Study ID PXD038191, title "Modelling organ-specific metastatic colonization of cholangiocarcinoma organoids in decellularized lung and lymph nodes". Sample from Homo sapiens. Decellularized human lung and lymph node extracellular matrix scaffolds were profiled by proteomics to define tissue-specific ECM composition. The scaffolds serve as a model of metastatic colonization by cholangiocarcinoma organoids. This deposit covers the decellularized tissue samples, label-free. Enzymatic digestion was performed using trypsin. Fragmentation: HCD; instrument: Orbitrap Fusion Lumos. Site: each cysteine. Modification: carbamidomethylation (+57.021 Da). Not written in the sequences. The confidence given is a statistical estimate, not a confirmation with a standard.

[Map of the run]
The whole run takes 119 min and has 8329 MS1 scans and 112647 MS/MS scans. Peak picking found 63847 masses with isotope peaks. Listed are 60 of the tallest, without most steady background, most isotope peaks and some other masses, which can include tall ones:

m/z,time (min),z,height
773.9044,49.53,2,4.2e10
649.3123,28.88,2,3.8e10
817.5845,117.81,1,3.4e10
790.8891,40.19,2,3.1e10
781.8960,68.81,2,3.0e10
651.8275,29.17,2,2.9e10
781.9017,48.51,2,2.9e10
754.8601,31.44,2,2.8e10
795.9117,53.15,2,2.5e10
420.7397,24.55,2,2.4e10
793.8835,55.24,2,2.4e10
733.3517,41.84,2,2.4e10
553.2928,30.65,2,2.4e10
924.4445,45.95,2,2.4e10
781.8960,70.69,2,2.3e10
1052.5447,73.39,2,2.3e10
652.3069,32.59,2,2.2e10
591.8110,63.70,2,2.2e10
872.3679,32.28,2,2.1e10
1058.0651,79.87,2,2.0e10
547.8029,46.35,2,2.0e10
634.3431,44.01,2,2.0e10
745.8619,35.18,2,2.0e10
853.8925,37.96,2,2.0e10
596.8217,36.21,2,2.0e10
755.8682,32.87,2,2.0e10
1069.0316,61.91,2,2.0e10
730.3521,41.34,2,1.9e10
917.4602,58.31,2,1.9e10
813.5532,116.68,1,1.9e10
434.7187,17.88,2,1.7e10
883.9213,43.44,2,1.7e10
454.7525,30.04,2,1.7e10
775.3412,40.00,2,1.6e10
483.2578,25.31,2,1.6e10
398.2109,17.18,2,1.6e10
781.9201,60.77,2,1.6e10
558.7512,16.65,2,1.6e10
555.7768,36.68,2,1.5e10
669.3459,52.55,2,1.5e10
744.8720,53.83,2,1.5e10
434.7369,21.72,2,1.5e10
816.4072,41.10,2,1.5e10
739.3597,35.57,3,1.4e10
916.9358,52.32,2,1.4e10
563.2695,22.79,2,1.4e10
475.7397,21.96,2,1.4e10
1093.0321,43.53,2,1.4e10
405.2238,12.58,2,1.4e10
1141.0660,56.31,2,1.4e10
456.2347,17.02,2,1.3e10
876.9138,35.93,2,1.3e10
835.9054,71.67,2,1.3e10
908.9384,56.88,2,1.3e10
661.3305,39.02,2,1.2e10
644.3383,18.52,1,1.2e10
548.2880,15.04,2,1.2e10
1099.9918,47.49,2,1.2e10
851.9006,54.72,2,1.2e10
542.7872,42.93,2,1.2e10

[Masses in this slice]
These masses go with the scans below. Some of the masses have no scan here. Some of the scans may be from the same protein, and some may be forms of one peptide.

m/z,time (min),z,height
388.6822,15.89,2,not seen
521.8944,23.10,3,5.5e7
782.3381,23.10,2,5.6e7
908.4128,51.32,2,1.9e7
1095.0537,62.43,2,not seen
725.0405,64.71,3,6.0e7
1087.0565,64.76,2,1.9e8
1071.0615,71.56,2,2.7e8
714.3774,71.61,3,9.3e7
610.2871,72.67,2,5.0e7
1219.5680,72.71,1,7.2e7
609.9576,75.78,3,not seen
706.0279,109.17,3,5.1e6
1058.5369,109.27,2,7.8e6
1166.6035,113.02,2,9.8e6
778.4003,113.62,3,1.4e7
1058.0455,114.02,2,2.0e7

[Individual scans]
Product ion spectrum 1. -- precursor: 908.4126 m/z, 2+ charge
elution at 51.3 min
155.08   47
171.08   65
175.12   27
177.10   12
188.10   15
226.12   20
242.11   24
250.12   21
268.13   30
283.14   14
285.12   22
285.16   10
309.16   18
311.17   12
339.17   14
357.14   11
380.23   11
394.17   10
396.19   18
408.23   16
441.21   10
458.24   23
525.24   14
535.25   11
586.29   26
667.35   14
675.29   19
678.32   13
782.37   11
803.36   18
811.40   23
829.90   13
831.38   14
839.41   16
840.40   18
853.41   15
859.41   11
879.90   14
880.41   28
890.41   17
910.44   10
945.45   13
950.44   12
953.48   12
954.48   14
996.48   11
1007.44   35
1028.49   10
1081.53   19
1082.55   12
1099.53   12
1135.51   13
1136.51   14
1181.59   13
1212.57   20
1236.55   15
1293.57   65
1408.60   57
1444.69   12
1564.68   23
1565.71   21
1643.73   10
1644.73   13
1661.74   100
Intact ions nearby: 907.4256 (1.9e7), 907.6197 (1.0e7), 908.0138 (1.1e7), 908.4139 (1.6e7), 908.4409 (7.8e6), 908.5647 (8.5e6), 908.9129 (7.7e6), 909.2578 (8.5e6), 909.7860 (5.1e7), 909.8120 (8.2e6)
Annotation: 175.12 y1 +R, 458.24 y4 +PGQ[Deamidated], 675.29 y6 +GC, 803.36 y7 +Q, 1007.44 y9 +GF, 1135.51 y10 +Q, 1236.55 y11 +T, 1293.57 y12 +G, 1408.60 y13 +N[Deamidated], 1564.68 y15 +GV, 1661.74 y16 +P, 831.38 y16++, 879.90 y17++ +P, 155.08 b2 +GP, 309.16 b4 +PG, 408.23 b5 +V, 441.21 y4-NH3, 1643.73 y16-H2O, 1644.73 y16-NH3, 380.23 a5, 1136.51 y10 M+1
Best hit: GPPGVN[Deamidated]GTQGFQGCPGQ[Deamidated]R - secure

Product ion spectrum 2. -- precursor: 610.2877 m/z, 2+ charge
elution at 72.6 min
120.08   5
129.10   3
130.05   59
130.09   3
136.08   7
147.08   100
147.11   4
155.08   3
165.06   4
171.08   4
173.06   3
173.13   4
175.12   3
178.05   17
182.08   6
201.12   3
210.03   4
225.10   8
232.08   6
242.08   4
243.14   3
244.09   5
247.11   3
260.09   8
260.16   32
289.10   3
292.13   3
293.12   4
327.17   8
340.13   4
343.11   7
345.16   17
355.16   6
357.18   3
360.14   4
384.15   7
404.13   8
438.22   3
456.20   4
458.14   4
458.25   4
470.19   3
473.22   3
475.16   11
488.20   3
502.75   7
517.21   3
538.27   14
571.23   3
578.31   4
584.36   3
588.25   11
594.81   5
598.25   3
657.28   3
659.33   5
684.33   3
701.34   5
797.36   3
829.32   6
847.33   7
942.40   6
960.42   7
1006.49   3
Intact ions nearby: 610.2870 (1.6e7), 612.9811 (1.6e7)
Annotation: 147.08 y1 +Q, 260.16 y2 +I, 173.06 b2 +GD, 260.09 b3 +S, 488.20 b5 +ID, 847.33 b8 +QCA, 960.42 b9 +L, 130.05 y1-NH3, 243.14 y2-NH3, 242.08 b3-H2O, 355.16 b4-H2O, 470.19 b5-H2O, 598.25 b6-H2O, 829.32 b8-H2O, 942.40 b9-H2O, 173.13 internal-SI-CO, 201.12 internal-SI, 232.08 internal-CA, 244.09 internal-DQ, 289.10 internal-QC, 345.16 internal-CAL, 357.18 internal-IDQ, 360.14 internal-QCA, 404.13 internal-DQC, 458.25 internal-CALI, 473.22 internal-QCAL, 475.16 internal-DQCA, 517.21 internal-IDQC
Best hit: GDSIDQCALIQ - secure

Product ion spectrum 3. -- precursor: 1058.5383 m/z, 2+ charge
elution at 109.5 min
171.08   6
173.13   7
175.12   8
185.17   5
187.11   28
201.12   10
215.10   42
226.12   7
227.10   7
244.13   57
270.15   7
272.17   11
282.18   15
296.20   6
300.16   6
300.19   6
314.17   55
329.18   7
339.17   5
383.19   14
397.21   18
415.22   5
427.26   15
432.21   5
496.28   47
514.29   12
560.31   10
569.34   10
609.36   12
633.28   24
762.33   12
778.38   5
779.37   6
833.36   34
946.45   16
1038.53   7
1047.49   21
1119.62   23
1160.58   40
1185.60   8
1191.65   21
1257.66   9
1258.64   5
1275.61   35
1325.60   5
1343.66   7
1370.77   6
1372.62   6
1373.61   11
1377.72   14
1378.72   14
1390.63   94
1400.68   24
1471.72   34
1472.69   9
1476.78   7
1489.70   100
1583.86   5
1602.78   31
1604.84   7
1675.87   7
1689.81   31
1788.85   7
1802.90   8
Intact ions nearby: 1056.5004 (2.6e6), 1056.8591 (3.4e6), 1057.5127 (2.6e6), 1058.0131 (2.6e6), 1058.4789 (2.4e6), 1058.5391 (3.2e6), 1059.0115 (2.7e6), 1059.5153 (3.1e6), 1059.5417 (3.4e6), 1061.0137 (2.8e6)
Annotation: 175.12 y1 +R, 272.17 y2 +P, 432.21 y3 +C, 633.28 y5 +SN, 762.33 y6 +E, 833.36 y7 +A, 946.45 y8 +I, 1047.49 y9 +T, 1160.58 y10 +L, 1275.61 y11 +D, 1390.63 y12 +N[Deamidated], 1489.70 y13 +V, 1602.78 y14 +I, 1689.81 y15 +S, 1802.90 y16 +L, 215.10 b2 +DV, 314.17 b3 +V, 427.26 b4 +L, 514.29 b5 +S, 1372.62 y12-H2O, 1373.61 y12-NH3, 496.28 b5-H2O, 609.36 b6-H2O, 187.11 a2, 173.13 internal-LS-CO, 201.12 internal-LS, 282.18 internal-VLS-H2O, 300.19 internal-VLS, 415.22 internal-SIVN[Deamidated]
Best hit: DVVLSIVN[Deamidated]DLTIAESNCPR - secure

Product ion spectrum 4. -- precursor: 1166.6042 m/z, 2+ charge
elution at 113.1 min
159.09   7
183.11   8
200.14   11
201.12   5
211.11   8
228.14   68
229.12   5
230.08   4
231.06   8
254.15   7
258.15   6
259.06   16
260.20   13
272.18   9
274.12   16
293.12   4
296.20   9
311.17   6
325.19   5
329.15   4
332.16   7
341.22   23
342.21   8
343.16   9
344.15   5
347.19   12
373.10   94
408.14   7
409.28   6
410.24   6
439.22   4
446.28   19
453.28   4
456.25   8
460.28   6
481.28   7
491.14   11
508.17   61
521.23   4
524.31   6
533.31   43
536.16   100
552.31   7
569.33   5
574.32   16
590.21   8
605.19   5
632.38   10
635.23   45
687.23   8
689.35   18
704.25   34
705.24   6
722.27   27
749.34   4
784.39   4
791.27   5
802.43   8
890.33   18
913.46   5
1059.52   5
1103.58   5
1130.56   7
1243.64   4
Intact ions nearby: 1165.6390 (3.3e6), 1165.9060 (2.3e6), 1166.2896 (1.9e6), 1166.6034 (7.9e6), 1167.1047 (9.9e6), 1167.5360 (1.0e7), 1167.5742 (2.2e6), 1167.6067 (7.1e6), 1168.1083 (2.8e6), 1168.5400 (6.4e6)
Annotation: 347.19 y3 +AEK, 460.28 y4 +I, 574.32 y5 +N, 689.35 y6 +D, 802.43 y7 +L, 1059.52 y9 +EQ, 1130.56 y10 +A, 1243.64 y11 +L, 228.14 b2 +LN, 341.22 b3 +L, 569.33 b5 +LD, 258.15 y2-H2O, 913.46 y8-NH3, 211.11 b2-NH3, 552.31 b5-NH3, 200.14 a2, 329.15 internal-AEQ, 343.16 internal-LDN, 344.15 internal-DLD, 408.14 internal-DYE, 456.25 internal-NLLD, 521.23 internal-LDYE
Best hit: LNLLDLDYELAEQLDNIAEK - secure

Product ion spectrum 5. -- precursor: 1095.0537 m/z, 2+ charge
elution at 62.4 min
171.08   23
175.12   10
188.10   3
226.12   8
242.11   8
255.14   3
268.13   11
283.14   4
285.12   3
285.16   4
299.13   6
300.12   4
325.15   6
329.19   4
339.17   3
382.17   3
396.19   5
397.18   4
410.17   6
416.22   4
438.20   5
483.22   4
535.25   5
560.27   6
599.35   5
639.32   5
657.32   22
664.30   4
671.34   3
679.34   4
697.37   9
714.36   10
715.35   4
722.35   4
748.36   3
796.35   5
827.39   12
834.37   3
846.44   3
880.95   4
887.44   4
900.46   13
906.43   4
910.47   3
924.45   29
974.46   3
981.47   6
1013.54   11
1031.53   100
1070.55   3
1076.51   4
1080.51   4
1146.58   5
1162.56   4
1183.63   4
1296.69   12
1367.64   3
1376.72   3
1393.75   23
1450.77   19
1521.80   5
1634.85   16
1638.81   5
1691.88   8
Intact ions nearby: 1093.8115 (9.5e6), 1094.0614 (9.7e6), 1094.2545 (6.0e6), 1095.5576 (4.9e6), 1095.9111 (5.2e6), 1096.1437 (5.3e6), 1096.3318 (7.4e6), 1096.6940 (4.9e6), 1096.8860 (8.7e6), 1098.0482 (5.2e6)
Annotation: 175.12 y1 +R, 329.19 y3 +GP, 416.22 y4 +S, 900.46 y9, 1013.54 y10 +I, 1183.63 y12 +GL, 1296.69 y13 +P[Oxidation], 1393.75 y14 +P, 697.37 y14++, 1450.77 y15 +G, 1521.80 y16 +A, 1634.85 y17 +P[Oxidation], 1691.88 y18 +G, 846.44 y18++, 796.35 b10, 255.14 y2-NH3, 1376.72 y14-NH3, 410.17 b5-NH3, 226.12 internal-AGP, 242.11 internal-GP[Oxidation]A, 268.13 internal-GPP[Oxidation], 299.13 internal-QGP[Oxidation], 325.15 internal-GPP[Oxidation]G, 339.17 internal-P[Oxidation]AGP, 483.22 internal-P[Oxidation]AGP[Oxidation]AG
Best hit: GAQGP[Oxidation]AGP[Oxidation]AGPP[Oxidation]GLIGEQGISGPR - favoured

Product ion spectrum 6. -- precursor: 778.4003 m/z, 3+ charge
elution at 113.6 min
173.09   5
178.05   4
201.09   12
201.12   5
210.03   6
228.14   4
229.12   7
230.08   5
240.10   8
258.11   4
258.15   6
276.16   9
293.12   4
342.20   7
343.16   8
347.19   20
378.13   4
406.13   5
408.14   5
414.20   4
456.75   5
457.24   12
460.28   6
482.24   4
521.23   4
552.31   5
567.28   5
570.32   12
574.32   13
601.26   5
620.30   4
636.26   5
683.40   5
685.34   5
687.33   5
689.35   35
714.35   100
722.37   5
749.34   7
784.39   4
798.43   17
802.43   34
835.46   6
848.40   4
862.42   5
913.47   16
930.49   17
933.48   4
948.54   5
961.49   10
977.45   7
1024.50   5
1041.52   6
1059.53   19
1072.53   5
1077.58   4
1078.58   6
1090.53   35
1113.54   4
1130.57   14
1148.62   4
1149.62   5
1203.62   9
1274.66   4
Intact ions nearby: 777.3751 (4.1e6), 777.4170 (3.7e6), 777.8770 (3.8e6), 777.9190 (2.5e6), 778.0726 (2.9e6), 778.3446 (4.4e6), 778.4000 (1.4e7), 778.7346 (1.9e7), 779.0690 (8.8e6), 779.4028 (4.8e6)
Against scan 4, the neutral mass is about 0.99 Da heavier. Shared peaks include that scan's y3, y4, y5, y6, y7, y9 and y10. Shifted by that mass: scan 4's b2 to 229.12, b3 to 342.20, b5 to 570.32.
Annotation: 276.16 y2 +EK, 347.19 y3 +A, 460.28 y4 +I, 574.32 y5 +N, 689.35 y6 +D, 802.43 y7 +L, 930.49 y8 +Q, 1059.53 y9 +E, 1130.57 y10 +A, 229.12 b2 +LN[Deamidated], 342.20 b3 +L, 570.32 b5 +LD, 683.40 b6 +L, 798.43 b7 +D, 961.49 b8 +Y, 1090.53 b9 +E, 1203.62 b10 +L, 1274.66 b11 +A, 258.15 y2-H2O, 913.47 y8-NH3, 456.75 y8-H2O++, 457.24 y8-NH3++, 1041.52 y9-H2O, 1113.54 y10-NH3, 552.31 b5-H2O, 1072.53 b9-H2O, 201.12 a2, 173.09 internal-AE-CO, 201.09 internal-AE, 228.14 internal-NI, 230.08 internal-DN, 240.10 internal-EQ-H2O, 258.11 internal-EQ, 293.12 internal-YE, 343.16 internal-LDN, 408.14 internal-DYE, 414.20 internal-DNIA, 521.23 internal-LDYE
Best hit: LN[Deamidated]LLDLDYELAEQLDNIAEK - probable

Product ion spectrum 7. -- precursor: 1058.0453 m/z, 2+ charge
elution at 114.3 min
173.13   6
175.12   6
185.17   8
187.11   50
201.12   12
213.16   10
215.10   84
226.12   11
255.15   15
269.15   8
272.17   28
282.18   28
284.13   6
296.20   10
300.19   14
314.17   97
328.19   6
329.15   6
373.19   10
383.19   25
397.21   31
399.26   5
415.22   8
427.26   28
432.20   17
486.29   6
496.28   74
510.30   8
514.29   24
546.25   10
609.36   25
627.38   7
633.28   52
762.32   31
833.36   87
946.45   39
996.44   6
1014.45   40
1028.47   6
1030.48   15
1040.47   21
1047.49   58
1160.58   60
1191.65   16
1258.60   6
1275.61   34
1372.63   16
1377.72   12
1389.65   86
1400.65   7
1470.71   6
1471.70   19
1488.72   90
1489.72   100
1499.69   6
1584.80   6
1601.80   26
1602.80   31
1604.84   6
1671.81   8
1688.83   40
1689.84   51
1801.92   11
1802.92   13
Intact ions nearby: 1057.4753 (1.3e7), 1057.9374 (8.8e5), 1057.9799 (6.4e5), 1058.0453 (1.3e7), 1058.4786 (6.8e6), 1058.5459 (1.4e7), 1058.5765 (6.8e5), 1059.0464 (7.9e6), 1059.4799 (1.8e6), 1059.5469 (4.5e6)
Compared with scan 3, this peptide measures about 0.99 Da lighter. Shared peaks include scan 3's y3, y5, y6, y7, y8, y9, y10 and y11. Moved by the same mass: that scan's y12 to 1389.65, y13 to 1488.72, y14 to 1601.80, y15 to 1688.83, y16 to 1801.92.
Annotation: 175.12 y1 +R, 272.17 y2 +P, 432.20 y3 +C, 546.25 y4 +N, 633.28 y5 +S, 762.32 y6 +E, 833.36 y7 +A, 946.45 y8 +I, 1047.49 y9 +T, 1160.58 y10 +L, 1275.61 y11 +D, 1389.65 y12 +N, 1488.72 y13 +V, 1601.80 y14 +I, 1688.83 y15 +S, 1801.92 y16 +L, 215.10 b2 +DV, 314.17 b3 +V, 427.26 b4 +L, 514.29 b5 +S, 627.38 b6 +I, 255.15 y2-NH3, 1372.63 y12-NH3, 1470.71 y13-H2O, 1471.70 y13-NH3, 1671.81 y15-NH3, 496.28 b5-H2O, 609.36 b6-H2O, 187.11 a2, 399.26 a4, 173.13 internal-LS-CO, 185.17 internal-VL-CO, 201.12 internal-LS, 213.16 internal-VL, 282.18 internal-VLS-H2O, 300.19 internal-VLS, 329.15 internal-VND, 415.22 internal-TIAE, 1489.72 y13 M+1, 1602.80 y14 M+1, 1689.84 y15 M+1, 1802.92 y16 M+1
Best hit: DVVLSIVNDLTIAESNCPR - secure

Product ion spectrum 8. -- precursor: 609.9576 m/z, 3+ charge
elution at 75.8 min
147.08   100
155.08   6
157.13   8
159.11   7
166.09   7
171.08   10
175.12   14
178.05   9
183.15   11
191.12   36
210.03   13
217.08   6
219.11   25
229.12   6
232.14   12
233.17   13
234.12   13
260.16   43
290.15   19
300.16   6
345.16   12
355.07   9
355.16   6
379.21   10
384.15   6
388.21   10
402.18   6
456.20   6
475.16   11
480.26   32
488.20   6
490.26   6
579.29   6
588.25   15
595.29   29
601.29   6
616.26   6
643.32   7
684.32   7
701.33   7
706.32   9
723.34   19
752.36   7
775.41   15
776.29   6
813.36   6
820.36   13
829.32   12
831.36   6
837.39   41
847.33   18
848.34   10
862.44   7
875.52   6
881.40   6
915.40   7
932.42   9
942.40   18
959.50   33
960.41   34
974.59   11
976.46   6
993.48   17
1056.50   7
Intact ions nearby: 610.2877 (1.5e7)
Annotation: 175.12 y1 +R, 232.14 y2 +G, 379.21 y3 +F, 480.26 y4 +T, 595.29 y5 +D, 723.34 y6 +Q, 837.39 y7 +N, 993.48 y9 +GV, 219.11 b2 +AF, 290.15 b3 +A, 706.32 y6-NH3, 820.36 y7-NH3, 976.46 y9-NH3, 191.12 a2, 300.16 internal-ALD
Best hit: AFALDTSEGVNQDTFGR - secure

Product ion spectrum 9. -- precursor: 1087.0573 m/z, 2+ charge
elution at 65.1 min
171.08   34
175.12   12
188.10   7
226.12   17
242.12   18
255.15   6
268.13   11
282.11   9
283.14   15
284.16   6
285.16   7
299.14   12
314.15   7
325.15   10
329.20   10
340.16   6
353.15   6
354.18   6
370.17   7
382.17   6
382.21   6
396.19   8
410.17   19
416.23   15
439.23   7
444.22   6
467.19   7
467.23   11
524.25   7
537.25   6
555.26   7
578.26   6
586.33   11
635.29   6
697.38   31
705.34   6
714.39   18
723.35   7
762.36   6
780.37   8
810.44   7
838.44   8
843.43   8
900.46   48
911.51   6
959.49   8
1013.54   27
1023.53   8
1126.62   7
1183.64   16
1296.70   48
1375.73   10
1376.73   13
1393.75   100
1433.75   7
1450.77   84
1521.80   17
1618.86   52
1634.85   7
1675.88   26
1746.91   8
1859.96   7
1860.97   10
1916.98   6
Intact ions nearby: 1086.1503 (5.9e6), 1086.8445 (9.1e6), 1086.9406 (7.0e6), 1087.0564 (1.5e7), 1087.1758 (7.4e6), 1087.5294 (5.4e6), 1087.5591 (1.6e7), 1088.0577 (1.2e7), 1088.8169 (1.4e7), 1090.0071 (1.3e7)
Annotation: 175.12 y1 +R, 329.20 y3 +GP, 416.23 y4 +S, 586.33 y6 +GI, 714.39 y7 +Q, 843.43 y8 +E, 900.46 y9 +G, 1013.54 y10 +I, 1126.62 y11 +L, 1183.64 y12 +G, 1296.70 y13 +P[Oxidation], 1393.75 y14 +P, 697.38 y14++, 1450.77 y15 +G, 1521.80 y16 +A, 1618.86 y17 +P, 1675.88 y18 +G, 838.44 y18++, 1746.91 y19 +A, 1859.96 y20 +P[Oxidation], 1916.98 y21 +G, 314.15 b4, 555.26 b7 +P[Oxidation]AG, 723.35 b9 +PA, 780.37 b10 +G, 255.15 y2-NH3, 1375.73 y14-H2O, 1376.73 y14-NH3, 1433.75 y15-NH3, 410.17 b5-NH3, 537.25 b7-H2O, 705.34 b9-H2O, 762.36 b10-H2O, 171.08 internal-GP[Oxidation], 226.12 internal-AGP, 242.12 internal-GP[Oxidation]A, 268.13 internal-GPP[Oxidation], 283.14 internal-GPAG, 284.16 internal-P[Oxidation]GL, 299.14 internal-QGP[Oxidation], 325.15 internal-GPP[Oxidation]G, 370.17 internal-AQGP[Oxidation], 467.23 internal-P[Oxidation]AGPAG, 1860.97 y20 M+1
Best hit: GAQGP[Oxidation]AGPAGPP[Oxidation]GLIGEQGISGPR - probable

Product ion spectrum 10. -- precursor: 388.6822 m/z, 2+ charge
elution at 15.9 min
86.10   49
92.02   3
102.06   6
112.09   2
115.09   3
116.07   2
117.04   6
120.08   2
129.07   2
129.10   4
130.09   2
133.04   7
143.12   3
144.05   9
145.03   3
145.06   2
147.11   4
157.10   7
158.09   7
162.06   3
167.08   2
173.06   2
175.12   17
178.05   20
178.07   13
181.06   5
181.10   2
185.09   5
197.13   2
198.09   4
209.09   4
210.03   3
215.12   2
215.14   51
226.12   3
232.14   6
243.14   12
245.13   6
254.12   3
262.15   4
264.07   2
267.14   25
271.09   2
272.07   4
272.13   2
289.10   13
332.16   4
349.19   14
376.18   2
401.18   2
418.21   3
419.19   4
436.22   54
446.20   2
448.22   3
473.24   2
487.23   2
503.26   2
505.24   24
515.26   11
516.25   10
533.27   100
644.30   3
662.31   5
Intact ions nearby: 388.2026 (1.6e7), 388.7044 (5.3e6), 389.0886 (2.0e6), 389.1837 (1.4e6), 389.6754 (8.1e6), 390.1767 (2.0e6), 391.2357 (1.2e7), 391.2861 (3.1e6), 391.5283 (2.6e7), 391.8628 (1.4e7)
Annotation: 175.12 y1 +R, 232.14 y2 +G, 448.22 y4 +SE, 505.24 y5 +G, 173.06 b2 +DG, 272.13 b3 +V, 158.09 y1-NH3, 215.12 y2-NH3, 487.23 y5-H2O, 644.30 y7-NH3, 254.12 b3-H2O, 145.06 a2, 102.06 imm. E, 112.09 imm. R-NH3
Best hit: DGVGSEGR - probable

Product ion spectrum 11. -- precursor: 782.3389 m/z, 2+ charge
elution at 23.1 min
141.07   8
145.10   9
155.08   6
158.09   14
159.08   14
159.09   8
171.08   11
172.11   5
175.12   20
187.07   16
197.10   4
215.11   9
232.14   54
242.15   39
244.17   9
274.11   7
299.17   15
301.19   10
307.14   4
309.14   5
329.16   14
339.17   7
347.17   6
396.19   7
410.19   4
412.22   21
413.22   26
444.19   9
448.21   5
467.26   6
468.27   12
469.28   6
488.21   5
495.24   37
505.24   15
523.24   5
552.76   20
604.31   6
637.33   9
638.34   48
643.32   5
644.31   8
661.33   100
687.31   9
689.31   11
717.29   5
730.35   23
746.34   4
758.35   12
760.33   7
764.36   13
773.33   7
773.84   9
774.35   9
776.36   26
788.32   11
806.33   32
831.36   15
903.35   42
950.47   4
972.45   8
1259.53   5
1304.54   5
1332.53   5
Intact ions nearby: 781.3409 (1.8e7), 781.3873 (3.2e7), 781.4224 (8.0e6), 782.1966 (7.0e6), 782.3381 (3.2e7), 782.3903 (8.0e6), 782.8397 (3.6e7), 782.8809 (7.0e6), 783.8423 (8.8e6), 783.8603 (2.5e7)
Relative to scan 10, this peptide measures about 787.31 Da heavier. Recurring here: scan 10's y1, y2, y4 and y5.
Annotation: 175.12 y1 +R, 232.14 y2 +G, 448.21 y4 +SE, 505.24 y5 +G, 604.31 y6 +V, 661.33 y7 +G, 776.36 y8 +D, 495.24 y10++ +GR, 552.76 y11++ +D, 689.31 y14++ +TGD, 187.07 b2 +GE, 788.32 b8, 903.35 b9 +D, 1332.53 b14, 158.09 y1-NH3, 215.11 y2-NH3, 488.21 y5-NH3, 643.32 y7-H2O, 644.31 y7-NH3, 758.35 y8-H2O, 972.45 y10-NH3, 1259.53 y13-NH3, 159.08 a2, 760.33 a8, 1304.54 a14, 773.33 parent-H2O++, 274.11 internal-TGD, 329.16 internal-DGR, 444.19 internal-DDGR, 773.84 parent-H2O++ M+1, 774.35 parent-H2O++ M+2
Best hit: GETGDDGRDGVGSEGR - secure

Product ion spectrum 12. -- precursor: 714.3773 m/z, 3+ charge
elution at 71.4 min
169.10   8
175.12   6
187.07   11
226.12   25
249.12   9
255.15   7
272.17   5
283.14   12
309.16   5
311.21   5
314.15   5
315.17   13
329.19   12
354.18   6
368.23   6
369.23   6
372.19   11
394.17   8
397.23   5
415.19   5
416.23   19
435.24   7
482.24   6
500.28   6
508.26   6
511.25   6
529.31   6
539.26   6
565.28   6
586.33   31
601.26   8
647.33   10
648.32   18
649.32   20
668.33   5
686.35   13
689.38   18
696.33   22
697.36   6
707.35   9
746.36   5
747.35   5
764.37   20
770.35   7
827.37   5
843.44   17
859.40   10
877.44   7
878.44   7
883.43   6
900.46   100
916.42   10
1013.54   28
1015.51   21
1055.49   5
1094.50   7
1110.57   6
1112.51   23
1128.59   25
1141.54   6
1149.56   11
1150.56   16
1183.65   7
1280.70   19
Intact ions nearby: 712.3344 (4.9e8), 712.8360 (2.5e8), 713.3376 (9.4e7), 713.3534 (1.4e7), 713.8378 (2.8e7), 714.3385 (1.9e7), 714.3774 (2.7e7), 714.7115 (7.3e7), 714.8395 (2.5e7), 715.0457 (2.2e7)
Compared with scan 9, the neutral mass is about 31.99 Da lighter. Recurring here: scan 9's y1, y3, y4, y6, y8, y9, y10 and y12.
Annotation: 175.12 y1 +R, 272.17 y2 +P, 329.19 y3 +G, 416.23 y4 +S, 529.31 y5 +I, 586.33 y6 +G, 843.44 y8 +EQ, 900.46 y9 +G, 1013.54 y10 +I, 1183.65 y12 +GL, 1280.70 y13 +P, 689.38 y14++ +P, 314.15 b4, 482.24 b6 +PA, 539.26 b7 +G, 707.35 b9 +PA, 764.37 b10 +G, 1015.51 b13 +PPG, 1128.59 b14 +L, 255.15 y2-NH3, 697.36 y7-NH3, 883.43 y9-NH3, 394.17 b5-NH3, 746.36 b10-H2O, 747.35 b10-NH3, 1110.57 b14-H2O, 169.10 internal-PA, 187.07 internal-GE, 226.12 internal-GPA, 283.14 internal-QGP, 309.16 internal-GPPG, 315.17 internal-GISG, 354.18 internal-AQGP
Best hit: GAQGPAGPAGPPGLIGEQGISGPR - secure

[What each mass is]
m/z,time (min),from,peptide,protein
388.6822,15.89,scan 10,DGVGSEGR,COL6A3
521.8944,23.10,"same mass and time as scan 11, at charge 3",GETGDDGRDGVGSEGR,COL6A3
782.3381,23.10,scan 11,GETGDDGRDGVGSEGR,COL6A3
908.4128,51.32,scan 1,GPPGVN[Deamidated]GTQGFQGCPGQ[Deamidated]R,COL6A3
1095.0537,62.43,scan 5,GAQGP[Oxidation]AGP[Oxidation]AGPP[Oxidation]GLIGEQGISGPR (uncertain),"COL6A3, if the peptide is right"
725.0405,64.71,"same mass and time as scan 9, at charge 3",GAQGP[Oxidation]AGPAGPP[Oxidation]GLIGEQGISGPR,COL6A3
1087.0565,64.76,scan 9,GAQGP[Oxidation]AGPAGPP[Oxidation]GLIGEQGISGPR,COL6A3
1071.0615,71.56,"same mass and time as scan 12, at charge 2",GAQGPAGPAGPPGLIGEQGISGPR,COL6A3
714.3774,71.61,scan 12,GAQGPAGPAGPPGLIGEQGISGPR,COL6A3
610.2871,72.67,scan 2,GDSIDQCALIQ,COL6A3
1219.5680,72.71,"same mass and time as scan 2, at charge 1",GDSIDQCALIQ,COL6A3
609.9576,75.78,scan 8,AFALDTSEGVNQDTFGR,COL6A3
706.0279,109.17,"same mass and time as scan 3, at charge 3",DVVLSIVN[Deamidated]DLTIAESNCPR,COL6A3
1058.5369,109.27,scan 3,DVVLSIVN[Deamidated]DLTIAESNCPR,COL6A3
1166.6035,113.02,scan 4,LNLLDLDYELAEQLDNIAEK,COL6A3
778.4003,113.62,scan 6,LN[Deamidated]LLDLDYELAEQLDNIAEK,COL6A3
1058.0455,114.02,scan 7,DVVLSIVNDLTIAESNCPR,COL6A3

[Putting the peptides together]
- Scans 1, 2, 3, 4, 6, 7, 8, 9, 10, 11 and 12: 8 peptides of Collagen alpha-3(VI) chain (COL6A3, P12111). These scans cover residues 2008-2027, 2074-2091, 2228-2251, 2291-2306, 2371-2381, 2404-2420 and 2423-2441 of its 3177 residues. Scan 5 may belong here too.